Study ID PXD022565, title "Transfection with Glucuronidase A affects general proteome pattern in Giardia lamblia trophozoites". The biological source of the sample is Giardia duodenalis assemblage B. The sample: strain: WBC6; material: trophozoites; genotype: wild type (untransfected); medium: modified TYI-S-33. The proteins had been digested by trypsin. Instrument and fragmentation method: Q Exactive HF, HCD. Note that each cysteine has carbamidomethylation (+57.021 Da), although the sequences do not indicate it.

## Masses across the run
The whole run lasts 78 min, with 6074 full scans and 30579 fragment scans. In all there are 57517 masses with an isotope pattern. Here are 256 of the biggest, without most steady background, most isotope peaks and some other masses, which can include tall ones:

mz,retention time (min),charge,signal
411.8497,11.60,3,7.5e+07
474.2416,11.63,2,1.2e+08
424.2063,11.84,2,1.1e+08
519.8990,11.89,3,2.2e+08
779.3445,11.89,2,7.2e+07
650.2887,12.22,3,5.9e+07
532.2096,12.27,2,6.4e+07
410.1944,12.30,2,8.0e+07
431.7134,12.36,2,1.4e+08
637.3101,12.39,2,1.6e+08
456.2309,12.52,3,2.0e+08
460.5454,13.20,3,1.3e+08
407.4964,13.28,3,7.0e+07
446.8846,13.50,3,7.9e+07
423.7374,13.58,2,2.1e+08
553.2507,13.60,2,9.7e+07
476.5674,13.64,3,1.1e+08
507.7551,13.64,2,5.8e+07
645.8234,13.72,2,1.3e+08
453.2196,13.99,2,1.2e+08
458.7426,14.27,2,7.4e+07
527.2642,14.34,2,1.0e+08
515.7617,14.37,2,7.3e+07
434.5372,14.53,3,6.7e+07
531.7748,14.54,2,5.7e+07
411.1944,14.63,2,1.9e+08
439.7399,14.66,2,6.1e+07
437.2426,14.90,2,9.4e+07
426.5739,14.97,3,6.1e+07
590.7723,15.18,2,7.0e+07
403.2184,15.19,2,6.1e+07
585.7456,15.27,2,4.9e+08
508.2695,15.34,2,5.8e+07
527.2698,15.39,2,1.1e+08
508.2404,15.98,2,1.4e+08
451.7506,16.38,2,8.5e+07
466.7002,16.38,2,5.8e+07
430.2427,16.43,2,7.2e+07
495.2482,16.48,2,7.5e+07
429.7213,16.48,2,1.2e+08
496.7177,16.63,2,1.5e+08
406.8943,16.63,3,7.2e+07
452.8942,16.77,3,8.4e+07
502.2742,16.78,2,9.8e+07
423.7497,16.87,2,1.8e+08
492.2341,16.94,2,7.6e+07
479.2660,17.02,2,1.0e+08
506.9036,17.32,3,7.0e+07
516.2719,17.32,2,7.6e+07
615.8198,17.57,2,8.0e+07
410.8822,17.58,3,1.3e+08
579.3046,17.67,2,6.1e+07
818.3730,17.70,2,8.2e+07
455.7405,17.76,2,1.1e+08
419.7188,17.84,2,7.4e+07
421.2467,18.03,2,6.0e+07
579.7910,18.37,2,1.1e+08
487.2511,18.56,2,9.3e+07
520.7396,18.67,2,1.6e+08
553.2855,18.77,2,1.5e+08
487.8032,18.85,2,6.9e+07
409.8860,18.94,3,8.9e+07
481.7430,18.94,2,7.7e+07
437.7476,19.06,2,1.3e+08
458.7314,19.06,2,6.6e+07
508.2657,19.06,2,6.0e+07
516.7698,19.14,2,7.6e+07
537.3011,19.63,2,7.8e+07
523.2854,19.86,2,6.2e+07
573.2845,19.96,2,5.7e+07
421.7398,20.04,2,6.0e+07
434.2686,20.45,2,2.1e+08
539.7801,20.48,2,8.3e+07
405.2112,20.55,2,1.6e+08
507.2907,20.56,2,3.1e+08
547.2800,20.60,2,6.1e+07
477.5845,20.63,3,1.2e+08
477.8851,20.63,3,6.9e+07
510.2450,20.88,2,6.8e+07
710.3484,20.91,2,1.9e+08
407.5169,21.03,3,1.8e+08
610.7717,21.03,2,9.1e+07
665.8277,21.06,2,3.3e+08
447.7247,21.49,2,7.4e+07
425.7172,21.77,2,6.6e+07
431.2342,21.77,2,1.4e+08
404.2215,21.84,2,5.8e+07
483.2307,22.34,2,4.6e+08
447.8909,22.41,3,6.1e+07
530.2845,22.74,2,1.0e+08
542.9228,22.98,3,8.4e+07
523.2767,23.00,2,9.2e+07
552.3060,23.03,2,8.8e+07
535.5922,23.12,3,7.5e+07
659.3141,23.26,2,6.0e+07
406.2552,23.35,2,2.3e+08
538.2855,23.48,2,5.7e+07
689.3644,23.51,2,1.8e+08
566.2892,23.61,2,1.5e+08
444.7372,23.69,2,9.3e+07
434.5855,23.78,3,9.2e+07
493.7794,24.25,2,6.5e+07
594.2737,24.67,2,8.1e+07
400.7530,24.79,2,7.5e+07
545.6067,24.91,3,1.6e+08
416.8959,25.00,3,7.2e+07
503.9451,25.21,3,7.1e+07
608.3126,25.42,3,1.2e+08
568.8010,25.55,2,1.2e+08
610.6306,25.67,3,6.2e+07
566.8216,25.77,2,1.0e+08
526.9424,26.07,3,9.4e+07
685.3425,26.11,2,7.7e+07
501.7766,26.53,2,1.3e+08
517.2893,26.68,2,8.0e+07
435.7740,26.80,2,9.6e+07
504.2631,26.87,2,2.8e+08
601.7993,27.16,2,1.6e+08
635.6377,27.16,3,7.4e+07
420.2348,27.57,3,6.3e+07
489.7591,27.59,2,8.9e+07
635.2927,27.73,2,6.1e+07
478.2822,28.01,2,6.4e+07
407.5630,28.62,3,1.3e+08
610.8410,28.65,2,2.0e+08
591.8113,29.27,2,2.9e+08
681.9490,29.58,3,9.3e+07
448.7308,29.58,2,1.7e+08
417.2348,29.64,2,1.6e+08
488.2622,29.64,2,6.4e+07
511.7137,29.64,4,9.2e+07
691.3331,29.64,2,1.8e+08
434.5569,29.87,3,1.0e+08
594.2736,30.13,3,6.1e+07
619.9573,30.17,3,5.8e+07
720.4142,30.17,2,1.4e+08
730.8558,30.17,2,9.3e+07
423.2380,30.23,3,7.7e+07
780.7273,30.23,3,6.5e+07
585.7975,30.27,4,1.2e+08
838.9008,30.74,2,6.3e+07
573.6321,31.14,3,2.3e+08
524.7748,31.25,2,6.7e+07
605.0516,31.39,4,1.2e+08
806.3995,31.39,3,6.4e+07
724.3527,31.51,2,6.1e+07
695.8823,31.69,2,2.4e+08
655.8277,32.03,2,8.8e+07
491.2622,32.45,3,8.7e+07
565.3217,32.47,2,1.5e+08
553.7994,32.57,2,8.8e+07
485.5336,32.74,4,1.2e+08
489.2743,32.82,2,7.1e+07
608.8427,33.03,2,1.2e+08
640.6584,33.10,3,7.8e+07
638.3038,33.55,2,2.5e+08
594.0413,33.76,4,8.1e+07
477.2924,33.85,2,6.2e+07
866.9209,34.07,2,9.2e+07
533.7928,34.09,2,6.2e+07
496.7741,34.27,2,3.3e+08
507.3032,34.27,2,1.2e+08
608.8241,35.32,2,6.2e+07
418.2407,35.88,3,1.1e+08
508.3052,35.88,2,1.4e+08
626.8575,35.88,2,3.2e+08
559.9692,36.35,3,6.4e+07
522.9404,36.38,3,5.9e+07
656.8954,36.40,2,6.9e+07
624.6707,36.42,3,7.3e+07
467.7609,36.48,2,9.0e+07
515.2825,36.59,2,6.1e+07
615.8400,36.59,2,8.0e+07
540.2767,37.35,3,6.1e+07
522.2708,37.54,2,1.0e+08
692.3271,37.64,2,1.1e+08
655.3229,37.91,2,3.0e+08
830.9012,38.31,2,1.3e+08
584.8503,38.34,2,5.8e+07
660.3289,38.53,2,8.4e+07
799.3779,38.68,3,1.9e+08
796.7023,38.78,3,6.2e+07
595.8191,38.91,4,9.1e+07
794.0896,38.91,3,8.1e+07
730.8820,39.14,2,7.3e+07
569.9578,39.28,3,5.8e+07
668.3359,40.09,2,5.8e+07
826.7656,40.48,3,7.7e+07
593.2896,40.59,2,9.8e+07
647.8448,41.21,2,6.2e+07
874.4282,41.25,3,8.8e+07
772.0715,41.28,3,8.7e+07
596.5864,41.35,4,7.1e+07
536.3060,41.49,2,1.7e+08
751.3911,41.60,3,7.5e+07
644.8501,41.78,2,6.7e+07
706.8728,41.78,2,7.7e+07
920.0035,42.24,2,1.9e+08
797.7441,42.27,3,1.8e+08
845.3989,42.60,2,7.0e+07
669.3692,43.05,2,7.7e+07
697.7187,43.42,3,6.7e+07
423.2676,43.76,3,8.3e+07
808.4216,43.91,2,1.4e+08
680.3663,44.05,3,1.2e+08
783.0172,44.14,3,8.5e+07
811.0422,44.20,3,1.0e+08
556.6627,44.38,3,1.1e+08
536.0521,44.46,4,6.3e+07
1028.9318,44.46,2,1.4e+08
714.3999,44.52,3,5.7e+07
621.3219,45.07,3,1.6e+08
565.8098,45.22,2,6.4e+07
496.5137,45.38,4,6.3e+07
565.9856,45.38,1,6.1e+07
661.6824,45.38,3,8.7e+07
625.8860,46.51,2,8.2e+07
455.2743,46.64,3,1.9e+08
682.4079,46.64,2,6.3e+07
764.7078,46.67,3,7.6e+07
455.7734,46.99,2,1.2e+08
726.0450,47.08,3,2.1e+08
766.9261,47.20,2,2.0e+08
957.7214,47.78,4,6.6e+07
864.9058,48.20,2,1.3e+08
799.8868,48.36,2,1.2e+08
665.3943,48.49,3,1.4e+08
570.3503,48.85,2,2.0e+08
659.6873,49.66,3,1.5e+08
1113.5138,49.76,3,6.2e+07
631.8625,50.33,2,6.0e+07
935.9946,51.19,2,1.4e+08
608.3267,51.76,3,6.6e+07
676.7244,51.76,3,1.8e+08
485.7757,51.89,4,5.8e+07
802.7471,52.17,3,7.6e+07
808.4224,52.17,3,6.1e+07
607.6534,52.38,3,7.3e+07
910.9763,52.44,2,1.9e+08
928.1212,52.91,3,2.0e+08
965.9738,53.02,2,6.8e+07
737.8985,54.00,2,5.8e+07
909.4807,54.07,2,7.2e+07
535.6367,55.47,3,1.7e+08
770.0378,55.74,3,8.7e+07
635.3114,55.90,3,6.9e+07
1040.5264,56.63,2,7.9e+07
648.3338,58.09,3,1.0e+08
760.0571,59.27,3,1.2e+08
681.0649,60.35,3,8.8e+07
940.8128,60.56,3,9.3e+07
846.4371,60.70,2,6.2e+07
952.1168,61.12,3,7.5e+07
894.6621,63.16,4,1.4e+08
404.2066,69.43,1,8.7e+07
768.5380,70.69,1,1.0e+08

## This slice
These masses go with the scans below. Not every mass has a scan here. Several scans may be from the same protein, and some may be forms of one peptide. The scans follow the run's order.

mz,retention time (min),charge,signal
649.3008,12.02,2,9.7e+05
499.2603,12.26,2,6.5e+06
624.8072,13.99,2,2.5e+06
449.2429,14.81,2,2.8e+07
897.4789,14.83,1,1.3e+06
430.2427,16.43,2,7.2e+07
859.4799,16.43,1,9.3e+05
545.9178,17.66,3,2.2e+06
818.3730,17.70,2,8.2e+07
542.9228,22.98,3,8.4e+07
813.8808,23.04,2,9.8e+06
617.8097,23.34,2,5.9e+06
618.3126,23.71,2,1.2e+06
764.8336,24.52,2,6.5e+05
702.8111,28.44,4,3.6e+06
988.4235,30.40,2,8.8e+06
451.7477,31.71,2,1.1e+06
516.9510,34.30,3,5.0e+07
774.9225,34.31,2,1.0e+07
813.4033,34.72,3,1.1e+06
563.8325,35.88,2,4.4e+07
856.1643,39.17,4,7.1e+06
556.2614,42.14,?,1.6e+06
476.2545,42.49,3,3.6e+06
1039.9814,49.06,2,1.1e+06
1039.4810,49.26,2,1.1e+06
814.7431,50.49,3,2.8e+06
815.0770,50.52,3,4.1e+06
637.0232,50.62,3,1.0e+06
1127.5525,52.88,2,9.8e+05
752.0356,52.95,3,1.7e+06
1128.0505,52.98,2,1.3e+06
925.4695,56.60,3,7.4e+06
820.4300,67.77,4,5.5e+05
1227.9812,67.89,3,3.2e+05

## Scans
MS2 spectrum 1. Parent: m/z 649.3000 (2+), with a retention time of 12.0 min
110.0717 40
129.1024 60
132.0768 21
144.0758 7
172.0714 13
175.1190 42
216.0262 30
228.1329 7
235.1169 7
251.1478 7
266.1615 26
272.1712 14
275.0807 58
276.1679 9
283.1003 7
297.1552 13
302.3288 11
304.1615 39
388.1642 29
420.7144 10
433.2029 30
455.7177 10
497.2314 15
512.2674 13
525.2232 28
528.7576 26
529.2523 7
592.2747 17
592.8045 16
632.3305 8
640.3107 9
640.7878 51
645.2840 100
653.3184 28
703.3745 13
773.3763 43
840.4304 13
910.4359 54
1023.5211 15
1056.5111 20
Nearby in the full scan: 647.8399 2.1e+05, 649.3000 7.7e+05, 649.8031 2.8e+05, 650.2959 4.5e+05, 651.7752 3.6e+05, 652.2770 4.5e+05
Call: NCLHKPDEER - 70%; else NCIHKPDEER - 25%
Ion assignments (first sequence): imm. H (110.0717) | y1+ (175.1190) | internal LH (251.1478) | internal HK (266.1615) | b2+ (275.0807) | y2+ (304.1615) | b3+ (388.1642) | y3+ (433.2029) | y7++ (455.7177) | a4+ (497.2314) | y8++ (512.2674) | b4+ (525.2232) | y9++ (592.2747) | parent-NH3++ (640.7878) | y5+ (645.2840) | b5+ (653.3184) | y6+ (773.3763) | y7+ (910.4359) | y8+ (1023.5211)

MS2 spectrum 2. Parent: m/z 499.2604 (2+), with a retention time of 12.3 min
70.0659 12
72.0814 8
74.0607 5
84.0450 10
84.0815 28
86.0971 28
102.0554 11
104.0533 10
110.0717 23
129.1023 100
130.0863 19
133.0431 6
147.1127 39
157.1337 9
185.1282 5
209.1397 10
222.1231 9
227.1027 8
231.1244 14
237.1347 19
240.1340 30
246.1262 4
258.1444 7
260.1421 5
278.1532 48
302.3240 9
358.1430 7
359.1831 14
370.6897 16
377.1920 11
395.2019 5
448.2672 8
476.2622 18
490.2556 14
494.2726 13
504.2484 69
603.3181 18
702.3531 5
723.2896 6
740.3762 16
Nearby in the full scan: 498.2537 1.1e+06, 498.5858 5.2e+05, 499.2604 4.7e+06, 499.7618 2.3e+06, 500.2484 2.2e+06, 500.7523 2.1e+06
Call: EKHVPEMK - 99%
Ion assignments: imm. P (70.0659) | imm. V (72.0814) | imm. E-H2O (84.0450) | imm. K-NH3 (84.0815) | a1+ (102.0554) | imm. M (104.0533) | imm. H (110.0717) | y1-H2O+ (129.1023) | y1-NH3+ (130.0863) | y1+ (147.1127) | internal HV-CO (209.1397) | internal PE (227.1027) | internal HV (237.1347) | b2-H2O+ (240.1340) | b2+ (258.1444) | y2-H2O+ (260.1421) | y2+ (278.1532) | internal PEM (358.1430) | y6++ (370.6897) | b3-H2O+ (377.1920) | b3+ (395.2019) | b4-H2O+ (476.2622) | parent-H2O++ (490.2556) | b4+ (494.2726) | y4+ (504.2484) | y5+ (603.3181) | b6-H2O+ (702.3531) | y6+ (740.3762)

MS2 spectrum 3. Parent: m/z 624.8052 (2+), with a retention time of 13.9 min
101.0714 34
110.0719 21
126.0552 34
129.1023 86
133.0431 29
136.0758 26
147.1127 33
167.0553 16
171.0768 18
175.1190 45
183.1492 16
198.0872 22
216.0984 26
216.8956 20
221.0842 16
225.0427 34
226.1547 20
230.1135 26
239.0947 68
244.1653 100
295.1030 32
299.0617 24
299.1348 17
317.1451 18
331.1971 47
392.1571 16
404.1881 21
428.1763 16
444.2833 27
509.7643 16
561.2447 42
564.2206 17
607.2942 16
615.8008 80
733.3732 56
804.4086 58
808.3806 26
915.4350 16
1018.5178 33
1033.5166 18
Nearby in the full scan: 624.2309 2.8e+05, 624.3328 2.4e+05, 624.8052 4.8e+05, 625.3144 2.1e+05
Call: QSTQASSDISPK - 99%
Ion assignments: a1+ (101.0714) | y1-H2O+ (129.1023) | y1+ (147.1127) | b2-H2O+ (198.0872) | b2+ (216.0984) | y2-H2O+ (226.1547) | internal TQ (230.1135) | y2+ (244.1653) | b3-H2O+ (299.1348) | b3+ (317.1451) | y3+ (331.1971) | b4-NH3+ (428.1763) | y4+ (444.2833) | parent-H2O++ (615.8008) | y7+ (733.3732) | y8+ (804.4086) | y9-NH3+ (915.4350) | y10+ (1033.5166)

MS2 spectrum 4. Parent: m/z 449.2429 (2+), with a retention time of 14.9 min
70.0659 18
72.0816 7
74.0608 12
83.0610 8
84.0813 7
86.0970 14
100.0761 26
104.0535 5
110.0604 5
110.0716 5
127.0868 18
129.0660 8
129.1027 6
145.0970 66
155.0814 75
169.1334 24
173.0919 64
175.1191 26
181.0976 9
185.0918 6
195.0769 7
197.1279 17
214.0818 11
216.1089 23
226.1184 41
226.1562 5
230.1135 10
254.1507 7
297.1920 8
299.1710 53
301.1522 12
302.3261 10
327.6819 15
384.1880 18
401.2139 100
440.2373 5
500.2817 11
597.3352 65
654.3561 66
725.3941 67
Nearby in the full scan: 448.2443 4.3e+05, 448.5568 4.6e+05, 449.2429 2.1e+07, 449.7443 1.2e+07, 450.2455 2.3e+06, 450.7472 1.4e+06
Call: ATAGPVPER - 99%
Ion assignments: imm. P (70.0659) | imm. V (72.0816) | imm. T (74.0608) | internal AG (129.0660) | a2+ (145.0970) | b2-H2O+ (155.0814) | internal PV-CO (169.1334) | b2+ (173.0919) | y1+ (175.1191) | internal PV (197.1279) | b3-H2O+ (226.1184) | internal TAG (230.1135) | internal GPV (254.1507) | y5++ (299.1710) | b4+ (301.1522) | y6++ (327.6819) | y3-NH3+ (384.1880) | y3+ (401.2139) | parent-H2O++ (440.2373) | y4+ (500.2817) | y5+ (597.3352) | y6+ (654.3561) | y7+ (725.3941)

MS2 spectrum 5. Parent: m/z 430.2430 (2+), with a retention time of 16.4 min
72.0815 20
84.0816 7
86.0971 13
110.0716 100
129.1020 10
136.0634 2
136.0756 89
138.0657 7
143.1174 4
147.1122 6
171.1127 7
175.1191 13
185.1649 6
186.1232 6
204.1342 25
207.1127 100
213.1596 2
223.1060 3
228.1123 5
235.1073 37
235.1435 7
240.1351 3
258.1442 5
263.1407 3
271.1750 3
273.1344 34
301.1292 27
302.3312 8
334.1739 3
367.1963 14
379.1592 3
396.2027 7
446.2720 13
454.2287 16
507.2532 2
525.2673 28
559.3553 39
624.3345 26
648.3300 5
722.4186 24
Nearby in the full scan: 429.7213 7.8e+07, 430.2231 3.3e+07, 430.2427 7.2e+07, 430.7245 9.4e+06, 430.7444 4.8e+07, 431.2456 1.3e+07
Call: HYIGTIR - 99%
Ion assignments: imm. L/I (86.0971) | imm. H (110.0716) | imm. Y (136.0756) | internal IG-CO (143.1174) | internal IG (171.1127) | y1+ (175.1191) | y2-NH3+ (271.1750) | a2+ (273.1344) | b2+ (301.1292) | b3-H2O+ (396.2027) | y4+ (446.2720) | y5+ (559.3553) | y6+ (722.4186)
Looks chimeric with: AYVASYGK, 2+, precursor 429.72. Ions: y1+ (147.1122) | y2+ (204.1342) | b2+ (235.1073) | b3+ (334.1739) | y3+ (367.1963) | y4+ (454.2287) | y5+ (525.2673) | y6+ (624.3345)

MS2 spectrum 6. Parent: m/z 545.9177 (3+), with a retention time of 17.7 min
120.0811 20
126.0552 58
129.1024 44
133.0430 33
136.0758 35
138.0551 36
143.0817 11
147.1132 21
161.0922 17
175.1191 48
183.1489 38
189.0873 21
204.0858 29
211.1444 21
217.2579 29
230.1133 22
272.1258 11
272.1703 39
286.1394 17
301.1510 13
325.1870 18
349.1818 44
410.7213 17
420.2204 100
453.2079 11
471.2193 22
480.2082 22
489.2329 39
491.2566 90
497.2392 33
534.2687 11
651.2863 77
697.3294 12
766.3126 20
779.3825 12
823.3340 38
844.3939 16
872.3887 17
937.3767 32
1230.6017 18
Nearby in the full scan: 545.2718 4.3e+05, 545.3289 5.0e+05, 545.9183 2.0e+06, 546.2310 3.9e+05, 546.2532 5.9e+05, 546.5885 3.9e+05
Call: TSTQAPLNGDCAASSR - 99%
Ion assignments: imm. C(cam) (133.0430) | internal AA (143.0817) | a2+ (161.0922) | y1+ (175.1191) | internal PL-CO (183.1489) | b2+ (189.0873) | internal PL (211.1444) | internal TQ (230.1133) | b3-H2O+ (272.1258) | internal TQA (301.1510) | internal PLN (325.1870) | y3+ (349.1818) | y4+ (420.2204) | b5-H2O+ (471.2193) | b5+ (489.2329) | y5+ (491.2566) | y6+ (651.2863) | y7+ (766.3126) | y8+ (823.3340) | y9+ (937.3767)

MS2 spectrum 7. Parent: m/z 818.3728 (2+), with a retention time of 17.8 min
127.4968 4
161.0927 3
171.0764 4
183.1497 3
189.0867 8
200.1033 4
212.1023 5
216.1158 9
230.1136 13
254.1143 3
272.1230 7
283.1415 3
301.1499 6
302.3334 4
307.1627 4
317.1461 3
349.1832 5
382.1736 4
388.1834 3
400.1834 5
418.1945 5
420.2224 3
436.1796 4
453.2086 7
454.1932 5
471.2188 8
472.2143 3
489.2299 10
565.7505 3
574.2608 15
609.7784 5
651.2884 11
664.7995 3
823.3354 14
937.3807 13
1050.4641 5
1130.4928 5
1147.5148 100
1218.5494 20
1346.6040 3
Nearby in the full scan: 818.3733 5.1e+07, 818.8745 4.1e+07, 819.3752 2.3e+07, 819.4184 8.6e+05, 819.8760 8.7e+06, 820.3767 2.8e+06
The same neutral mass as scan 6, in a different charge state and at about the same time. The peaks in common include scan 6's b2+, b5+, y3+, y4+, y6+, y8+ and y9+.
Call: TSTQAPLNGDCAASSR - 99%
Ion assignments: a2+ (161.0927) | b2-H2O+ (171.0764) | b2+ (189.0867) | internal QA (200.1033) | internal TQ-H2O (212.1023) | internal TQ (230.1136) | b3-H2O+ (272.1230) | internal TQA-H2O (283.1415) | internal TQA (301.1499) | internal STQ (317.1461) | y3+ (349.1832) | internal STQA (388.1834) | b4-H2O+ (400.1834) | b4+ (418.1945) | y4+ (420.2224) | b5-H2O+ (471.2188) | b5+ (489.2299) | y11-NH3++ (565.7505) | y11++ (574.2608) | y12++ (609.7784) | y6+ (651.2884) | y13-H2O++ (664.7995) | y8+ (823.3354) | y9+ (937.3807) | y10+ (1050.4641) | y11-NH3+ (1130.4928) | y11+ (1147.5148) | y12+ (1218.5494) | y13+ (1346.6040)

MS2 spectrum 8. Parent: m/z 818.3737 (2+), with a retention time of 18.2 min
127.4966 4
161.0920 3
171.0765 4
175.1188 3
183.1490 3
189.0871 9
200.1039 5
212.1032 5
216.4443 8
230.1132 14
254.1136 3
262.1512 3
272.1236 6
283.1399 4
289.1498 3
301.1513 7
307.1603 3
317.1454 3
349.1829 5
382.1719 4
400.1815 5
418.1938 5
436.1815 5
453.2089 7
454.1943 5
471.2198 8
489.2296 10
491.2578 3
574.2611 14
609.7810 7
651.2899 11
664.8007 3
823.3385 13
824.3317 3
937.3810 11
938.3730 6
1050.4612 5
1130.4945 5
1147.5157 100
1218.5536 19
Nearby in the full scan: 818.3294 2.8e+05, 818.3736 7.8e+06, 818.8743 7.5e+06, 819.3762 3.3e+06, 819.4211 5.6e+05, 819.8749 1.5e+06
The same neutral mass as scan 6, at another charge and at about the same time. Shared peaks include that scan's b2+, b5+, y1+, y3+, y5+, y6+, y8+ and y9+.
Call: TSTQAPLNGDCAASSR - 99%
Ion assignments: a2+ (161.0920) | b2-H2O+ (171.0765) | y1+ (175.1188) | b2+ (189.0871) | internal QA (200.1039) | internal TQ-H2O (212.1032) | internal TQ (230.1132) | y2+ (262.1512) | b3-H2O+ (272.1236) | internal TQA-H2O (283.1399) | internal TQA (301.1513) | internal STQ (317.1454) | y3+ (349.1829) | b4-H2O+ (400.1815) | b4+ (418.1938) | b5-H2O+ (471.2198) | b5+ (489.2296) | y5+ (491.2578) | y11++ (574.2611) | y12++ (609.7810) | y6+ (651.2899) | y13-H2O++ (664.8007) | y8+ (823.3385) | y9+ (937.3810) | y10+ (1050.4612) | y11-NH3+ (1130.4945) | y11+ (1147.5157) | y12+ (1218.5536)

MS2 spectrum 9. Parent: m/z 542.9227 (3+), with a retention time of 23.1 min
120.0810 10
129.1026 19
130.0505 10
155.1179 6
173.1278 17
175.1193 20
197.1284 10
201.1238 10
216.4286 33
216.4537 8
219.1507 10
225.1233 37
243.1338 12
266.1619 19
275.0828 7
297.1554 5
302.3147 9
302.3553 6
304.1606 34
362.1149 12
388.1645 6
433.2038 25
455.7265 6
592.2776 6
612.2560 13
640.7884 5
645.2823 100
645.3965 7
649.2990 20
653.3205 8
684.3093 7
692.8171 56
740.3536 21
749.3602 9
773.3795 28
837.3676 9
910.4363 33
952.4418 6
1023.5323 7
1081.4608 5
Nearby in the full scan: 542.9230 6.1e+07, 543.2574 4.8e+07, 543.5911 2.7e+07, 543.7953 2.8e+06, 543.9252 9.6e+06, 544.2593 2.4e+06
Call: (ac)-SLSNCLHKPDEER - 70%; else (ac)-SLSNCIHKPDEER - 25%
Ion assignments (first sequence): b1+ (130.0505) | internal LS-CO (173.1278) | y1+ (175.1193) | internal LS (201.1238) | b2-H2O+ (225.1233) | b2+ (243.1338) | internal HK (266.1619) | internal NC (275.0828) | y2+ (304.1606) | internal SNC (362.1149) | internal NCL (388.1645) | y3+ (433.2038) | y7++ (455.7265) | y9++ (592.2776) | y10-NH3++ (640.7884) | y5+ (645.2823) | y10++ (649.2990) | y11-NH3++ (684.3093) | y11++ (692.8171) | y12-H2O++ (740.3536) | y12++ (749.3602) | y6+ (773.3795) | b7-NH3+ (837.3676) | y7+ (910.4363) | y8+ (1023.5323)

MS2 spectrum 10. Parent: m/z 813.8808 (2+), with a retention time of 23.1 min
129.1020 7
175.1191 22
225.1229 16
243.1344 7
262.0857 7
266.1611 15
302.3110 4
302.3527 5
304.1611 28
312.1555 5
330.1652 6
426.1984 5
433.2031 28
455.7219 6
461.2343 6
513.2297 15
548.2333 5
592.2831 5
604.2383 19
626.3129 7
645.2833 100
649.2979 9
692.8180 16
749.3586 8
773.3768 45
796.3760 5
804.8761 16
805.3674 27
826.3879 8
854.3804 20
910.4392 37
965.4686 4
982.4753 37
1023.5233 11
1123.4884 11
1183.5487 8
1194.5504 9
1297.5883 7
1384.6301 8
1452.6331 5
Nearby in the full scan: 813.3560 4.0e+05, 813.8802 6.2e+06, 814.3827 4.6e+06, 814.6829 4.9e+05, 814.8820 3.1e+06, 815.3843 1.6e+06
Call: (ac)-SLSNCLHKPDEER - 70%; else (ac)-SLSNCIHKPDEER - 25%
Ion assignments (first sequence): y1+ (175.1191) | b2-H2O+ (225.1229) | b2+ (243.1344) | internal HK (266.1611) | y2+ (304.1611) | b3-H2O+ (312.1555) | b3+ (330.1652) | b4-H2O+ (426.1984) | y3+ (433.2031) | y7++ (455.7219) | y4+ (548.2333) | y9++ (592.2831) | b5+ (604.2383) | y5+ (645.2833) | y10++ (649.2979) | y11++ (692.8180) | y12++ (749.3586) | y6+ (773.3768) | parent-H2O++ (804.8761) | parent-NH3++ (805.3674) | a7+ (826.3879) | b7+ (854.3804) | y7+ (910.4392) | b8+ (982.4753) | y8+ (1023.5233) | y9+ (1183.5487) | b10+ (1194.5504) | y10+ (1297.5883) | y11+ (1384.6301) | b12+ (1452.6331)

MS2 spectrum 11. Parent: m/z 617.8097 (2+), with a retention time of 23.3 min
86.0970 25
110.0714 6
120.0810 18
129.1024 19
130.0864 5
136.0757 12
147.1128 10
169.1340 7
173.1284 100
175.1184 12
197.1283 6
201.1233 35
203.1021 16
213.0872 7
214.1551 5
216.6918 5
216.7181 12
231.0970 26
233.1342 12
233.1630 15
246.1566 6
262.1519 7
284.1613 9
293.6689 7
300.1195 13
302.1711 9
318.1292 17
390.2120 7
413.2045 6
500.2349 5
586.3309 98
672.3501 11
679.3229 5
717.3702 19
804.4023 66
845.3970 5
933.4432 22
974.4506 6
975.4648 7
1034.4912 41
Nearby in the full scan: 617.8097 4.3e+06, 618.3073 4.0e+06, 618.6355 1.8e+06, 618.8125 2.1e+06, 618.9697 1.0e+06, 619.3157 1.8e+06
Call: SITESMPVQSR - 99%
Ion assignments: imm. L/I (86.0970) | internal PV-CO (169.1340) | a2+ (173.1284) | y1+ (175.1184) | internal PV (197.1283) | b2+ (201.1233) | internal TE-CO (203.1021) | internal TE-H2O (213.0872) | internal TE (231.0970) | y2+ (262.1519) | b3-H2O+ (284.1613) | y5++ (293.6689) | internal TES-H2O (300.1195) | b3+ (302.1711) | internal TES (318.1292) | y3+ (390.2120) | b4-H2O+ (413.2045) | b5-H2O+ (500.2349) | y5+ (586.3309) | y6+ (717.3702) | y7+ (804.4023) | y8+ (933.4432) | y9+ (1034.4912)

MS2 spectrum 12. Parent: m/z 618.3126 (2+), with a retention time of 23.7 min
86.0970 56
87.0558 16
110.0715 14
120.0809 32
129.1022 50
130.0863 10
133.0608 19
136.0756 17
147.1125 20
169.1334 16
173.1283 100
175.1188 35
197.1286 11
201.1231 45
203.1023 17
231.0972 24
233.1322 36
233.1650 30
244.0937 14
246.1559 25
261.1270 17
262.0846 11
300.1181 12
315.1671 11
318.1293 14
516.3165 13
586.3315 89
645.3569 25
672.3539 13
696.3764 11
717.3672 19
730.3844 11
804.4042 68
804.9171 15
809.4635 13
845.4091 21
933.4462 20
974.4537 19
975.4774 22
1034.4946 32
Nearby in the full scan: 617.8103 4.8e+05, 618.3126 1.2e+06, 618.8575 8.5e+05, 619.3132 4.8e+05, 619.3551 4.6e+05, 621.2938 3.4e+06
Call: SITESMPVQSR isolated at M+1 - 99%
Ion assignments: imm. L/I (86.0970) | internal PV-CO (169.1334) | a2+ (173.1283) | y1+ (175.1188) | internal PV (197.1286) | b2+ (201.1231) | internal TE-CO (203.1023) | internal TE (231.0972) | internal TES-H2O (300.1181) | internal VQS (315.1671) | internal TES (318.1293) | y5+ (586.3315) | y6+ (717.3672) | y7+ (804.4042) | b8+ (845.4091) | y8+ (933.4462) | y9+ (1034.4946)

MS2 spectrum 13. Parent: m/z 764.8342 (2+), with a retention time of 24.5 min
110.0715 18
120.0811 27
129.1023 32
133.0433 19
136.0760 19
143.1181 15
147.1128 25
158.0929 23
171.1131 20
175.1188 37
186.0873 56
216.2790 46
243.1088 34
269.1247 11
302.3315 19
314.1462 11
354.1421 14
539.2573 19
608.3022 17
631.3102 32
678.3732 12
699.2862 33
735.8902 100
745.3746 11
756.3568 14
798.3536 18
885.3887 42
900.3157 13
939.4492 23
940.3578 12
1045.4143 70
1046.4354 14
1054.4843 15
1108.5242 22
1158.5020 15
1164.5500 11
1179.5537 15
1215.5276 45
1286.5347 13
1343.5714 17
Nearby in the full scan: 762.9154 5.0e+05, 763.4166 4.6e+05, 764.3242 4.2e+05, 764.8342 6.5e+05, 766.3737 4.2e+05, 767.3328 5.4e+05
Call: NAGAGLCSVCGSGYR - 99%
Ion assignments: imm. C(cam) (133.0433) | imm. Y (136.0760) | internal GL-CO (143.1181) | a2+ (158.0929) | internal GL (171.1131) | y1+ (175.1188) | b2+ (186.0873) | b3+ (243.1088) | b4+ (314.1462) | b5-NH3+ (354.1421) | y5+ (539.2573) | y6+ (699.2862) | y7+ (798.3536) | y8+ (885.3887) | y9+ (1045.4143) | y10+ (1158.5020) | y11+ (1215.5276) | y13+ (1343.5714)

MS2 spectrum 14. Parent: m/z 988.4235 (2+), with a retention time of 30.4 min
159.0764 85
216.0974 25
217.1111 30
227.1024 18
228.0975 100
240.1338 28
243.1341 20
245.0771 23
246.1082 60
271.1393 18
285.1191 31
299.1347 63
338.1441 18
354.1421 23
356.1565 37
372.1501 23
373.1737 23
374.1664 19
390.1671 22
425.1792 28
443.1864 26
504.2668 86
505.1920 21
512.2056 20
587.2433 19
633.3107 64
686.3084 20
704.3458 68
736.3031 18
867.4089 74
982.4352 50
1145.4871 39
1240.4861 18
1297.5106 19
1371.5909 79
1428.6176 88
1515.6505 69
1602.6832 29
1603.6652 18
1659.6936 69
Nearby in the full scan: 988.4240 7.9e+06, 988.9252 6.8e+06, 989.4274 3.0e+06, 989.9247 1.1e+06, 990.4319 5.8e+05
Call: SASAGSSGPEYDYAEKDEL - 99%
Ion assignments: b2+ (159.0764) | internal SAG (216.0974) | internal PE (227.1024) | b3-H2O+ (228.0975) | y2-H2O+ (243.1341) | internal DE (245.0771) | b3+ (246.1082) | b4-H2O+ (299.1347) | b5-H2O+ (356.1565) | internal EKD (373.1737) | b5+ (374.1664) | internal PEY (390.1671) | b6-H2O+ (443.1864) | y4+ (504.2668) | internal PEYD (505.1920) | b8-H2O+ (587.2433) | y5+ (633.3107) | y6+ (704.3458) | y7+ (867.4089) | y8+ (982.4352) | y11+ (1371.5909) | y12+ (1428.6176) | y13+ (1515.6505) | y14+ (1602.6832) | y15+ (1659.6936)

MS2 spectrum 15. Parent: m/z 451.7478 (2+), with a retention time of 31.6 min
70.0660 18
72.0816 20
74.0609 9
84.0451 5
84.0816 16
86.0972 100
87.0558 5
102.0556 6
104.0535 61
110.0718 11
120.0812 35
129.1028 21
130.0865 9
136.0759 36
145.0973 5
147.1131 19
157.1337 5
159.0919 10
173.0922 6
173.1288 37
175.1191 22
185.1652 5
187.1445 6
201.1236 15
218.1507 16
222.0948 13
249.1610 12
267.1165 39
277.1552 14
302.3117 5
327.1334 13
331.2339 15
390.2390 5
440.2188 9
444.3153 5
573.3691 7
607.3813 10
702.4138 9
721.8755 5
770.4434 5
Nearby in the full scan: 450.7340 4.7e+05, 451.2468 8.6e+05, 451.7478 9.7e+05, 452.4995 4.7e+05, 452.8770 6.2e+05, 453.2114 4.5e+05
Call: MYYIIAK isolated at M+1 - 99%
Ion assignments: imm. K-NH3 (84.0816) | imm. L/I (86.0972) | imm. M (104.0535) | y1-H2O+ (129.1028) | y1-NH3+ (130.0865) | imm. Y (136.0759) | y1+ (147.1131) | y2-NH3+ (201.1236) | y2+ (218.1507) | internal YI-CO (249.1610) | a2+ (267.1165) | internal YI (277.1552) | internal YY (327.1334) | y3+ (331.2339) | internal YII (390.2390) | internal YYI (440.2188) | y4+ (444.3153) | y5+ (607.3813) | y6+ (770.4434)

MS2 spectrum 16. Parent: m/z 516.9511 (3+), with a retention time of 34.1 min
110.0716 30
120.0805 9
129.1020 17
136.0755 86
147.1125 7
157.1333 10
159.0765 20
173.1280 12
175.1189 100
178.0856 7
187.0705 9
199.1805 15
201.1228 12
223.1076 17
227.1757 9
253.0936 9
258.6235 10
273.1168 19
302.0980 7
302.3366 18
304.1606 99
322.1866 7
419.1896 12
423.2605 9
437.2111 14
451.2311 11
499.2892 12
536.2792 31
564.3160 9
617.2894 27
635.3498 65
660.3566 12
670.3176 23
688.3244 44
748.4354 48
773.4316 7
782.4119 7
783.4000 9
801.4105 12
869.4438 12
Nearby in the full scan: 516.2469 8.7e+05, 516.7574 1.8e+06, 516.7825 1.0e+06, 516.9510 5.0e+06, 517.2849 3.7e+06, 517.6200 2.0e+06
Call: AIHDVVLIATPDER - 99%
Ion assignments: imm. H (110.0716) | a2+ (157.1333) | y1+ (175.1189) | internal LI-CO (199.1805) | internal LI (227.1757) | internal HD (253.0936) | y4++ (258.6235) | y2+ (304.1606) | b3+ (322.1866) | y3+ (419.1896) | b4+ (437.2111) | internal HDVV (451.2311) | b5+ (536.2792) | y5+ (617.2894) | b6+ (635.3498) | y6-H2O+ (670.3176) | y6+ (688.3244) | b7+ (748.4354) | y7-H2O+ (783.4000) | y7+ (801.4105)

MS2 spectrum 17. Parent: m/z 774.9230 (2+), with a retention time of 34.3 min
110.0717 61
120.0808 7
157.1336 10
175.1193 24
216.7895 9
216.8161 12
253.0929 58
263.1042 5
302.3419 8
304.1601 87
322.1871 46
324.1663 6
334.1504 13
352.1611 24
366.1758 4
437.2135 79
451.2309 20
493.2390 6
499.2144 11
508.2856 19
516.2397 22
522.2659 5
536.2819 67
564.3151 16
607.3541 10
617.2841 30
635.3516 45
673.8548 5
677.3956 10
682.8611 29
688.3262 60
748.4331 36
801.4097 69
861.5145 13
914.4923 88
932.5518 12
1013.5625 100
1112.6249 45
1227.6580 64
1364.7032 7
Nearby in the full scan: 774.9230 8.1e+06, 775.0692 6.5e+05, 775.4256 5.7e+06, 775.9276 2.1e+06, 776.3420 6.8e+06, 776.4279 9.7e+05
Same neutral mass as scan 16, at another charge and at about the same time. Shared peaks include scan 16's b5+, b6+, b7+, y1+, y2+, y5+, y6+ and y7+.
Call: AIHDVVLIATPDER - 99%
Ion assignments: imm. H (110.0717) | a2+ (157.1336) | y1+ (175.1193) | internal HD (253.0929) | y2+ (304.1601) | b3+ (322.1871) | internal HDV (352.1611) | internal IHD (366.1758) | b4+ (437.2135) | internal HDVV (451.2309) | y4-NH3+ (499.2144) | a5+ (508.2856) | y4+ (516.2397) | b5+ (536.2819) | a6+ (607.3541) | y5+ (617.2841) | b6+ (635.3516) | y12-H2O++ (673.8548) | y12++ (682.8611) | y6+ (688.3262) | b7+ (748.4331) | y7+ (801.4097) | b8+ (861.5145) | y8+ (914.4923) | b9+ (932.5518) | y9+ (1013.5625) | y10+ (1112.6249) | y11+ (1227.6580) | y12+ (1364.7032)

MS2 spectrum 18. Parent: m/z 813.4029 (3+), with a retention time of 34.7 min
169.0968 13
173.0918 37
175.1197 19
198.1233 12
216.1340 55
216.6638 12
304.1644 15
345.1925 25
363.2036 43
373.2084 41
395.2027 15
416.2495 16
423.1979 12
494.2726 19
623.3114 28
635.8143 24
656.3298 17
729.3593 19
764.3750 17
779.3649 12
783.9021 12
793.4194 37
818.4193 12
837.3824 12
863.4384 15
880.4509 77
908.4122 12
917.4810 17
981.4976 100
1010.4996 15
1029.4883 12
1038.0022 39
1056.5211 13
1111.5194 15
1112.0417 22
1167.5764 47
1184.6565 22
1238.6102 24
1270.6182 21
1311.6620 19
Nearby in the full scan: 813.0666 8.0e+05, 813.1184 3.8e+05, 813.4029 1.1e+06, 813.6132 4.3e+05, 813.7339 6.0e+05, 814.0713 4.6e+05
Call: SKFPGTHSTQQAWTSGIEVYGR isolated at M+1 - 99%
Ion assignments: y1+ (175.1197) | b2-H2O+ (198.1233) | b2+ (216.1340) | b3-H2O+ (345.1925) | b3+ (363.2036) | y3+ (395.2027) | y4+ (494.2726) | y5+ (623.3114) | b12++ (635.8143) | b14++ (779.3649) | y7+ (793.4194) | y8-NH3+ (863.4384) | y8+ (880.4509) | y9+ (981.4976) | y19-NH3++ (1029.4883) | y19++ (1038.0022) | y20++ (1111.5194) | y10+ (1167.5764) | y11+ (1238.6102) | b12+ (1270.6182)

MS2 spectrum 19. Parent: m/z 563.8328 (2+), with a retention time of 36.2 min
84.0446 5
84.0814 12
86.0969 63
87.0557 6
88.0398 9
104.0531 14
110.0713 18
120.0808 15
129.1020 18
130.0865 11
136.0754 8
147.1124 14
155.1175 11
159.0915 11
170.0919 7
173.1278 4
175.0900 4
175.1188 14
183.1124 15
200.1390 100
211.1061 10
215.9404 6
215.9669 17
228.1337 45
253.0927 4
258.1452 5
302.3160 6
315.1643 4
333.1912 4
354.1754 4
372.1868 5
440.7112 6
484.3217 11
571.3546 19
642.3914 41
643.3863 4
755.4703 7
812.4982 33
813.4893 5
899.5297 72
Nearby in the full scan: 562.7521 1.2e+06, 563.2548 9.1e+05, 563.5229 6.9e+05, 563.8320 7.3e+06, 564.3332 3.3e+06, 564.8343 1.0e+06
Call: NLSGLASPVLR - 99%
Ion assignments: imm. L/I (86.0969) | a1+ (87.0557) | y1+ (175.1188) | a2+ (200.1390) | b2-NH3+ (211.1061) | b2+ (228.1337) | internal LSG (258.1452) | b3+ (315.1643) | b4-H2O+ (354.1754) | b4+ (372.1868) | y4+ (484.3217) | y5+ (571.3546) | y6+ (642.3914) | y7+ (755.4703) | y8+ (812.4982) | y9+ (899.5297)

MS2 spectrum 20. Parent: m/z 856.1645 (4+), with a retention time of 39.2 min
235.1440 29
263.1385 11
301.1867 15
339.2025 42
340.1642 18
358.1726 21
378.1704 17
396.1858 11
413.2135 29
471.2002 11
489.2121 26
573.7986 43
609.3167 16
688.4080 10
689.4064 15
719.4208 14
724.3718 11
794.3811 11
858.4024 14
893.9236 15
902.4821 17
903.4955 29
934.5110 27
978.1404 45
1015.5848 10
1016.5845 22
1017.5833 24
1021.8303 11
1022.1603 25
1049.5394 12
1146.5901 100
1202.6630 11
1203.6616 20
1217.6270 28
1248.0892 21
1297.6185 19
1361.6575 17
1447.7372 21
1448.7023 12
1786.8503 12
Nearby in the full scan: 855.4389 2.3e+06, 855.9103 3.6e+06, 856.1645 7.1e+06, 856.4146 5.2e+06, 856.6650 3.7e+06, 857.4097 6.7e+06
Call: AASQMPLQVDDAMRPDSVYQAPDSQYVRPGK isolated at M+1 - 90%
Ion assignments: internal VY-CO (235.1440) | internal VY (263.1385) | y3+ (301.1867) | internal PLQ (339.2025) | b4-H2O+ (340.1642) | b4+ (358.1726) | b5-H2O+ (471.2002) | b5+ (489.2121) | y10++ (573.7986) | y11++ (609.3167) | y6+ (719.4208) | y8+ (934.5110) | y26+++ (978.1404) | y27+++ (1021.8303) | y27+++ iso1 (1022.1603) | y9+ (1049.5394) | y10+ (1146.5901) | y11+ (1217.6270) | y22++ (1248.0892) | y23++ (1297.6185) | y24++ (1361.6575)

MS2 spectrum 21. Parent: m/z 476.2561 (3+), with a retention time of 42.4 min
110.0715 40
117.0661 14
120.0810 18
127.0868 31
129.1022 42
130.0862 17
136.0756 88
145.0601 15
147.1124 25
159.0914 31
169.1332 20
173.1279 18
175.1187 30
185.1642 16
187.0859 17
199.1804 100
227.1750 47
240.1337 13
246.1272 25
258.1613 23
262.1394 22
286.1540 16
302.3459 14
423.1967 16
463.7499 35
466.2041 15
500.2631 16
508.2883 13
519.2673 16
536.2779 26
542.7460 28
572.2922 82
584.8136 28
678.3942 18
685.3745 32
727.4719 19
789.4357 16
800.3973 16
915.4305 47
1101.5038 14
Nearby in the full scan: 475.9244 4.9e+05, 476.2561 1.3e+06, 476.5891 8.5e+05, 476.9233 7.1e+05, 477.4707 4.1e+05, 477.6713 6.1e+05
Call: LIVWDDLPYHR - 99%
Ion assignments: imm. H (110.0715) | imm. Y (136.0756) | imm. W (159.0914) | y1+ (175.1187) | a2+ (199.1804) | b2+ (227.1750) | internal VW-CO (258.1613) | internal VW (286.1540) | y8-NH3++ (542.7460) | y4+ (572.2922) | y5+ (685.3745) | y6+ (800.3973) | y7+ (915.4305) | y8+ (1101.5038)

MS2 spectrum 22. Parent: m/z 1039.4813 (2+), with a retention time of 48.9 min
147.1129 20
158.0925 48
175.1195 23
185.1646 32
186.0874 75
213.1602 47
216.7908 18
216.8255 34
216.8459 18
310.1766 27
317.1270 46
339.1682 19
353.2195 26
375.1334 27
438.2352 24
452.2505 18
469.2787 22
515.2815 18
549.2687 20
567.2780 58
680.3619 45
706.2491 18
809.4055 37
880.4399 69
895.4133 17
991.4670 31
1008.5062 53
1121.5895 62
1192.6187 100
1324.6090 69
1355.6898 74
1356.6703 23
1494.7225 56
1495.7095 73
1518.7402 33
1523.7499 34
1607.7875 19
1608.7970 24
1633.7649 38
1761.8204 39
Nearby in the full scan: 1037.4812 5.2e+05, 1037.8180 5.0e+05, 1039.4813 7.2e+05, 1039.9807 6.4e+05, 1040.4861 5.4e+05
Call: NAMGADYYALQAEIEQYK - 99%
Ion assignments: y1+ (147.1129) | a2+ (158.0925) | b2+ (186.0874) | y2+ (310.1766) | b3+ (317.1270) | internal MGAD (375.1334) | y3+ (438.2352) | y4-H2O+ (549.2687) | y4+ (567.2780) | y5+ (680.3619) | b7-NH3+ (706.2491) | y6+ (809.4055) | y7+ (880.4399) | y8-NH3+ (991.4670) | y8+ (1008.5062) | y9+ (1121.5895) | y10+ (1192.6187) | y11+ (1355.6898) | y12+ (1518.7402) | y13+ (1633.7649) | y15+ (1761.8204)

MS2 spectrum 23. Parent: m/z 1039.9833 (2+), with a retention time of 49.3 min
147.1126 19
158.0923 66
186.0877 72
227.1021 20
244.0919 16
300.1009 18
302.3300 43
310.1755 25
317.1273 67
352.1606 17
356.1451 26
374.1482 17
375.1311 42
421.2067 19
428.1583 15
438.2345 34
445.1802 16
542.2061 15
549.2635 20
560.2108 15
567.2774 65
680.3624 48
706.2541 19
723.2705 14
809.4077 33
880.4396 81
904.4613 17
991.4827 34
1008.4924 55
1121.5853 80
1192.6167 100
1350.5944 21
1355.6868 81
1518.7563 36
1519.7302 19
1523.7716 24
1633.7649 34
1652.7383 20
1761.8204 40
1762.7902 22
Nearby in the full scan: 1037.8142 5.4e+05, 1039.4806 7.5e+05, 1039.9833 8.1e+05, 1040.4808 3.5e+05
Call: NAMGADYYALQAEIEQYK isolated at M+1 - 99%
Ion assignments: y1+ (147.1126) | a2+ (158.0923) | b2+ (186.0877) | internal GAD (244.0919) | b3-NH3+ (300.1009) | y2+ (310.1755) | b3+ (317.1273) | b4-H2O+ (356.1451) | b4+ (374.1482) | internal MGAD (375.1311) | y3-NH3+ (421.2067) | b5-NH3+ (428.1583) | y3+ (438.2345) | b5+ (445.1802) | b6-H2O+ (542.2061) | y4-H2O+ (549.2635) | b6+ (560.2108) | y4+ (567.2774) | y5+ (680.3624) | b7-NH3+ (706.2541) | b7+ (723.2705) | y6+ (809.4077) | y7+ (880.4396) | y8-NH3+ (991.4827) | y8+ (1008.4924) | y9+ (1121.5853) | y10+ (1192.6167) | y11+ (1355.6868) | y12+ (1518.7563) | y13+ (1633.7649) | y15+ (1761.8204)

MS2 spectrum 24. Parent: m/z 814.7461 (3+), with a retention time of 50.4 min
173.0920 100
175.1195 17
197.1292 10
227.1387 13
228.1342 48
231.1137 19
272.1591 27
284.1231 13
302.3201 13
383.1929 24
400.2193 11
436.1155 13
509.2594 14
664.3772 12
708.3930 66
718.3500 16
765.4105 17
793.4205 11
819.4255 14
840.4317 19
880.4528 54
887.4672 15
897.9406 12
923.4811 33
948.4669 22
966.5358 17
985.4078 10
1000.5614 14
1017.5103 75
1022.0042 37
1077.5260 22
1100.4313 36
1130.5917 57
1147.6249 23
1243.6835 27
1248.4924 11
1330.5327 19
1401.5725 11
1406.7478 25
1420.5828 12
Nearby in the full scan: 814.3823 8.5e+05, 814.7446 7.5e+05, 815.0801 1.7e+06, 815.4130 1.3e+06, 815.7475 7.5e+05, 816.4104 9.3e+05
Call: TAVQFTDSWYILHSENVLYR - 90%
Ion assignments: b2+ (173.0920) | y1+ (175.1195) | internal VQ (228.1342) | b3+ (272.1591) | b4-NH3+ (383.1929) | b4+ (400.2193) | y8++ (509.2594) | y5+ (664.3772) | y6+ (793.4205) | y13++ (840.4317) | y7+ (880.4528) | y14++ (897.9406) | y15++ (948.4669) | y8+ (1017.5103) | y16++ (1022.0042) | y17-NH3++ (1077.5260) | y9+ (1130.5917) | y10+ (1243.6835) | y11+ (1406.7478)

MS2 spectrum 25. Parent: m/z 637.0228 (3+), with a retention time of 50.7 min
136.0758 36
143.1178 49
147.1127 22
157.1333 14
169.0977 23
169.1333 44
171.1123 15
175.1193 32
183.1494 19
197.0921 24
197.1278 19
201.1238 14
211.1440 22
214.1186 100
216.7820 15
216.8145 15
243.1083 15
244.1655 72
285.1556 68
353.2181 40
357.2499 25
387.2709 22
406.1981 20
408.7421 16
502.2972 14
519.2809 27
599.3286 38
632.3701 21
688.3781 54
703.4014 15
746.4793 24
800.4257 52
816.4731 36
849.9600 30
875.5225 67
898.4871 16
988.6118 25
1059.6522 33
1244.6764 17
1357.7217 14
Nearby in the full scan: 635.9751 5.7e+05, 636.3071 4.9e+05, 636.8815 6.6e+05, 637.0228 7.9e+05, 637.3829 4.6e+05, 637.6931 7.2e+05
Call: LPVNQLDEAIKWDVLR - 99%
Ion assignments: y1+ (175.1193) | a2+ (183.1494) | b2+ (211.1440) | y3+ (387.2709) | y6++ (408.7421) | y4+ (502.2972) | y15+++ (599.3286) | y5+ (688.3781) | y13++ (800.4257) | y6+ (816.4731) | y14++ (849.9600) | y15++ (898.4871)

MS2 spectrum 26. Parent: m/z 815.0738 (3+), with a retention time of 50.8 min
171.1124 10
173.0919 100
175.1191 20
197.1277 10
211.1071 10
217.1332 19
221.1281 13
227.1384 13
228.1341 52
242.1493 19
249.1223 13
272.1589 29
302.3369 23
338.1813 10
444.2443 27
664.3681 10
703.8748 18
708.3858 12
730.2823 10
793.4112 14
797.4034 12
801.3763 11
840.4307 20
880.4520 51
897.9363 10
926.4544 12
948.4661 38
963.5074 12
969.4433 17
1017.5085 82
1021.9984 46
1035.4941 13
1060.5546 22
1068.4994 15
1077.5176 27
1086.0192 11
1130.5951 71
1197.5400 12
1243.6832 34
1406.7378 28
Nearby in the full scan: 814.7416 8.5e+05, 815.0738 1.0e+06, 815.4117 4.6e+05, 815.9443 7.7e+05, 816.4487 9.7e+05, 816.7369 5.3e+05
Call: TAVQFTDSWYILHSENVLYR isolated at M+1 - 99%
Ion assignments: internal AV (171.1124) | b2+ (173.0919) | y1+ (175.1191) | internal FT-CO (221.1281) | internal VQ (228.1341) | internal FT (249.1223) | b3+ (272.1589) | y2+ (338.1813) | y5+ (664.3681) | y11++ (703.8748) | y6+ (793.4112) | y13++ (840.4307) | y7+ (880.4520) | y14++ (897.9363) | y15++ (948.4661) | y8+ (1017.5085) | y16++ (1021.9984) | y17-NH3++ (1077.5176) | y17++ (1086.0192) | y9+ (1130.5951) | y10+ (1243.6832) | y11+ (1406.7378)

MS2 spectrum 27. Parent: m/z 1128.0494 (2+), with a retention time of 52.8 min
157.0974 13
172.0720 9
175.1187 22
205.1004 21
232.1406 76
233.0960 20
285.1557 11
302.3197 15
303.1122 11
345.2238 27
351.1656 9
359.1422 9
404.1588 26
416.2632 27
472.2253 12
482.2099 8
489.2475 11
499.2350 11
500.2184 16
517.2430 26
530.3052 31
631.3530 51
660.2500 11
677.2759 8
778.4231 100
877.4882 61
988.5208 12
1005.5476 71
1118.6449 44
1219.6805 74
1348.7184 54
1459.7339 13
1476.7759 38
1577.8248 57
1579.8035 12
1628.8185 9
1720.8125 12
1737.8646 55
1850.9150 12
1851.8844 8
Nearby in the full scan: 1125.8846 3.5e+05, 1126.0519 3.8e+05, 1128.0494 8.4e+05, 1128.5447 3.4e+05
Call: TMGNLCTQETLQVFTNAIGR isolated at M+1 - 99%
Ion assignments: internal GN (172.0720) | y1+ (175.1187) | a2+ (205.1004) | y2+ (232.1406) | b2+ (233.0960) | internal GNL (285.1557) | internal MGN (303.1122) | y3+ (345.2238) | b4+ (404.1588) | y4+ (416.2632) | a5+ (489.2475) | b5-H2O+ (499.2350) | b5-NH3+ (500.2184) | b5+ (517.2430) | y5+ (530.3052) | y6+ (631.3530) | b6-NH3+ (660.2500) | b6+ (677.2759) | y7+ (778.4231) | y8+ (877.4882) | y9-NH3+ (988.5208) | y9+ (1005.5476) | y10+ (1118.6449) | y11+ (1219.6805) | y12+ (1348.7184) | y13-NH3+ (1459.7339) | y13+ (1476.7759) | y14+ (1577.8248) | y15-NH3+ (1720.8125) | y15+ (1737.8646)

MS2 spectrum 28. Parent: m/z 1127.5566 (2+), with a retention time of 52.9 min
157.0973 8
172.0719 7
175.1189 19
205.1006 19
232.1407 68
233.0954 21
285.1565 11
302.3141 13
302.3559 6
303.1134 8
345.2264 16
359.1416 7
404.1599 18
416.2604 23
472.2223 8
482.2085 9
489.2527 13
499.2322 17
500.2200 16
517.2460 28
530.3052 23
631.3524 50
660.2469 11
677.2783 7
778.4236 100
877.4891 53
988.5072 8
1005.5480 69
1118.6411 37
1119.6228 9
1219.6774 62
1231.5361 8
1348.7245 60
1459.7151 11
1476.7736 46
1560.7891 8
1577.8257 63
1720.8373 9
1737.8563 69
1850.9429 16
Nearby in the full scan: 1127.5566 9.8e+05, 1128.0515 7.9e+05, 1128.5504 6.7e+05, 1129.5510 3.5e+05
Call: TMGNLCTQETLQVFTNAIGR - 99%
Ion assignments: internal GN (172.0719) | y1+ (175.1189) | a2+ (205.1006) | y2+ (232.1407) | b2+ (233.0954) | internal GNL (285.1565) | internal MGN (303.1134) | y3+ (345.2264) | b4+ (404.1599) | y4+ (416.2604) | a5+ (489.2527) | b5-H2O+ (499.2322) | b5-NH3+ (500.2200) | b5+ (517.2460) | y5+ (530.3052) | y6+ (631.3524) | b6-NH3+ (660.2469) | b6+ (677.2783) | y7+ (778.4236) | y8+ (877.4891) | y9+ (1005.5480) | y10+ (1118.6411) | y11+ (1219.6774) | b11-H2O+ (1231.5361) | y12+ (1348.7245) | y13+ (1476.7736) | y14-NH3+ (1560.7891) | y14+ (1577.8257) | y15-NH3+ (1720.8373) | y15+ (1737.8563) | y16+ (1850.9429)

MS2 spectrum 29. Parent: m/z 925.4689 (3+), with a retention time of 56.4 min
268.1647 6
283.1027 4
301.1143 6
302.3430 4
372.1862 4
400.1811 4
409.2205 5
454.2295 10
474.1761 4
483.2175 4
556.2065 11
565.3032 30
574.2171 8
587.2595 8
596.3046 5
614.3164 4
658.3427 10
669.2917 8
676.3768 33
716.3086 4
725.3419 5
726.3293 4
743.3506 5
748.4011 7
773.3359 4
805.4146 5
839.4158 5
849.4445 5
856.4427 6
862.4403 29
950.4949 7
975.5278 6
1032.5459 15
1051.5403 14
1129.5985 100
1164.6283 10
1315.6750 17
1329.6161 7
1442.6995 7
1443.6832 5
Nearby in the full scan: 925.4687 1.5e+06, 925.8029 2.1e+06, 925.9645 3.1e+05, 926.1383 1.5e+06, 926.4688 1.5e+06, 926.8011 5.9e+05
Call: EGNITLELGCQQIWPGLGEPVASFR isolated at M+3 - 90%
Ion assignments: internal PGL (268.1647) | b3-H2O+ (283.1027) | b3+ (301.1143) | y3+ (409.2205) | internal PGLGE (454.2295) | internal GCQQ (474.1761) | y11++ (565.3032) | y12++ (658.3427) | y6+ (676.3768) | y7+ (805.4146) | y8+ (862.4403) | y9+ (975.5278) | y10+ (1032.5459) | y11+ (1129.5985) | y12+ (1315.6750)

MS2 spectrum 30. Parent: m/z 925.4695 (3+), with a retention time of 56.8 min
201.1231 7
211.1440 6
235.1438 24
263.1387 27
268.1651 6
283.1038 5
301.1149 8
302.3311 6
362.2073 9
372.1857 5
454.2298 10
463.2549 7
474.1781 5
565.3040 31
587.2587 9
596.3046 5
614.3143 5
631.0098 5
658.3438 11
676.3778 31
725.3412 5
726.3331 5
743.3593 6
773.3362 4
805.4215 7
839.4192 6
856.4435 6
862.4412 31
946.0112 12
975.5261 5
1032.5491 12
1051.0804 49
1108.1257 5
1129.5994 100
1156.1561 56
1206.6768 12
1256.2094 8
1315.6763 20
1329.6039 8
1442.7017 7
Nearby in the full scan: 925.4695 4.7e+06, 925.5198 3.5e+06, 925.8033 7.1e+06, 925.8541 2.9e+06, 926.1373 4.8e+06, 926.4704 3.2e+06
Call: EGNITLELGCQQIWPGLGEPVASFR isolated at M+3 - 90%
Ion assignments: internal PGL (268.1651) | b3-H2O+ (283.1038) | b3+ (301.1149) | internal PGLGE (454.2298) | internal GCQQ (474.1781) | y11++ (565.3040) | y12++ (658.3438) | y6+ (676.3778) | y7+ (805.4215) | y8+ (862.4412) | y9+ (975.5261) | y10+ (1032.5491) | y11+ (1129.5994) | y12+ (1315.6763)

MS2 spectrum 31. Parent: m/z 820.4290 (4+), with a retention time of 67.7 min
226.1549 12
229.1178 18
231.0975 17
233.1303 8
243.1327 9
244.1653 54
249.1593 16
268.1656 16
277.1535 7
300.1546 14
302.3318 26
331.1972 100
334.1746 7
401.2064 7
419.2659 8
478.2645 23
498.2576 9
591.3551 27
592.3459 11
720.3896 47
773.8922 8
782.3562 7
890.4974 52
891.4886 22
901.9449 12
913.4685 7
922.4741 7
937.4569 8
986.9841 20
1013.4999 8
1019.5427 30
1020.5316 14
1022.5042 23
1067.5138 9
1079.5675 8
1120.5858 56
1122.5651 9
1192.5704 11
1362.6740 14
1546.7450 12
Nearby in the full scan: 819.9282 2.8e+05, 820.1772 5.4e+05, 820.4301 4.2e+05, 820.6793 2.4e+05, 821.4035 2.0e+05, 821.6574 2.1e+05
Call: GIPYLHYDKIMTNPTVEALTEAVELFSPK isolated at M+2 - 90%
Ion assignments: y2-H2O+ (226.1549) | internal VE (229.1178) | internal TE (231.0975) | internal EL (243.1327) | y2+ (244.1653) | internal YL-CO (249.1593) | b3+ (268.1656) | internal YL (277.1535) | internal VEA (300.1546) | y3+ (331.1972) | y4+ (478.2645) | internal PTVEA (498.2576) | y5+ (591.3551) | y6+ (720.3896) | b13++ (773.8922) | y8+ (890.4974) | b16-H2O++ (913.4685) | b16++ (922.4741) | b17++ (986.9841) | b18-H2O++ (1013.4999) | y9+ (1019.5427) | b18++ (1022.5042) | y10+ (1120.5858)

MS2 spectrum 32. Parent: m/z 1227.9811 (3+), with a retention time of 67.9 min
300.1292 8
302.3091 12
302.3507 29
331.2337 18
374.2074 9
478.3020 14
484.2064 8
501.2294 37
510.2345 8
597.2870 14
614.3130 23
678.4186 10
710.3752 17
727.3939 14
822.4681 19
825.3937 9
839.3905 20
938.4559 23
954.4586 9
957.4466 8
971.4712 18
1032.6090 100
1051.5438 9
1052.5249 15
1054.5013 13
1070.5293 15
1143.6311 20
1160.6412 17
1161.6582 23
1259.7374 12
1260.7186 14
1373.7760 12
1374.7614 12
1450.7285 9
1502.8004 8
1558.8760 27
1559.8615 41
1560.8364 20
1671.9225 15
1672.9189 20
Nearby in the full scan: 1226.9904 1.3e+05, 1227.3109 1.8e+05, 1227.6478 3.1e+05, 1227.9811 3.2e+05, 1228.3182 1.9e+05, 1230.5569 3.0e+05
Call: DASNLLLDEVPYLSSYQVIGQNVQ(deam)PLGSSLFALK isolated at M+2 - 65%; else DASNLLLDEVPYLSSYQVIGQN(deam)VQPLGSSLFALK isolated at M+2 - 15%; else something unlisted - 20%
Ion assignments (first sequence): internal GQN (300.1292) | y3+ (331.2337) | internal PYL (374.2074) | y4+ (478.3020) | b5-NH3+ (484.2064) | b5+ (501.2294) | b6-NH3+ (597.2870) | b6+ (614.3130) | y6+ (678.4186) | b7-NH3+ (710.3752) | b7+ (727.3939) | y8+ (822.4681) | b8-NH3+ (825.3937) | b9+ (971.4712) | y10+ (1032.6090) | b10-H2O+ (1052.5249) | b10+ (1070.5293) | y11-H2O+ (1143.6311) | y11+ (1161.6582) | y12+ (1260.7186) | y13+ (1374.7614) | y14+ (1502.8004) | y15+ (1559.8615) | y16+ (1672.9189)

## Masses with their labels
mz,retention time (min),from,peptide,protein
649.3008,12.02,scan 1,NCLHKPDEER (I or L uncertain),Desulfoferrodoxin (A0A132NVF2)
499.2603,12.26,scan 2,EKHVPEMK,Desulfoferrodoxin (A0A132NVF2)
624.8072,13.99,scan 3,QSTQASSDISPK,-
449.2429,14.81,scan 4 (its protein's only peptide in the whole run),ATAGPVPER,LSU ribosomal protein L29P/L35 (A0A132NRN1) (rests on one peptide)
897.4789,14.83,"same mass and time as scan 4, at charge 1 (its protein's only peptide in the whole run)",ATAGPVPER,LSU ribosomal protein L29P/L35 (A0A132NRN1) (rests on one peptide)
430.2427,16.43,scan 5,HYIGTIR,Desulfoferrodoxin (A0A132NVF2)
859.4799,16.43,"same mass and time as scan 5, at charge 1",HYIGTIR,Desulfoferrodoxin (A0A132NVF2)
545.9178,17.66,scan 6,TSTQAPLNGDCAASSR,-
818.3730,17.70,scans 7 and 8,TSTQAPLNGDCAASSR,-
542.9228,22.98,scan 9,(ac)-SLSNCLHKPDEER (I or L uncertain),Desulfoferrodoxin (A0A132NVF2)
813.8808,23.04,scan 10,(ac)-SLSNCLHKPDEER (I or L uncertain),Desulfoferrodoxin (A0A132NVF2)
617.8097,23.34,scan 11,SITESMPVQSR,-
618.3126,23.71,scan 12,SITESMPVQSR isolated at M+1,-
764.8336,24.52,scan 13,NAGAGLCSVCGSGYR,-
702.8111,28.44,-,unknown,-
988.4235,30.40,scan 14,SASAGSSGPEYDYAEKDEL,-
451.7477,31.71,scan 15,MYYIIAK isolated at M+1,-
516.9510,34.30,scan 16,AIHDVVLIATPDER,-
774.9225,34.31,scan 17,AIHDVVLIATPDER,-
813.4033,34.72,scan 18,SKFPGTHSTQQAWTSGIEVYGR isolated at M+1,-
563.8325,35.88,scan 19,NLSGLASPVLR,-
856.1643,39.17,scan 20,AASQMPLQVDDAMRPDSVYQAPDSQYVRPGK isolated at M+1,-
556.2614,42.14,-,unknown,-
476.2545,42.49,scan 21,LIVWDDLPYHR,-
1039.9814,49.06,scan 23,NAMGADYYALQAEIEQYK isolated at M+1,-
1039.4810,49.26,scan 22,NAMGADYYALQAEIEQYK,-
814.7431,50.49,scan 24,TAVQFTDSWYILHSENVLYR,-
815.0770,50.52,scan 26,TAVQFTDSWYILHSENVLYR isolated at M+1,-
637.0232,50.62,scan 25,LPVNQLDEAIKWDVLR,-
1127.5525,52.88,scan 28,TMGNLCTQETLQVFTNAIGR,-
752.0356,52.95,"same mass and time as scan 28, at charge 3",TMGNLCTQETLQVFTNAIGR,-
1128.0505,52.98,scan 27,TMGNLCTQETLQVFTNAIGR isolated at M+1,-
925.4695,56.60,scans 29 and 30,EGNITLELGCQQIWPGLGEPVASFR isolated at M+3,Desulfoferrodoxin (A0A132NVF2)
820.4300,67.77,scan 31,GIPYLHYDKIMTNPTVEALTEAVELFSPK isolated at M+2,-
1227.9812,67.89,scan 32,DASNLLLDEVPYLSSYQVIGQNVQ(deam)PLGSSLFALK isolated at M+2 (uncertain),-

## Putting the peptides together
- Scans 1, 2, 5, 9, 10, 29 and 30: 5 peptides of Desulfoferrodoxin (QR46_1931, A0A132NVF2). These scans cover residues 25-37, 40-47, 69-75 and 82-106 of its 134 residues.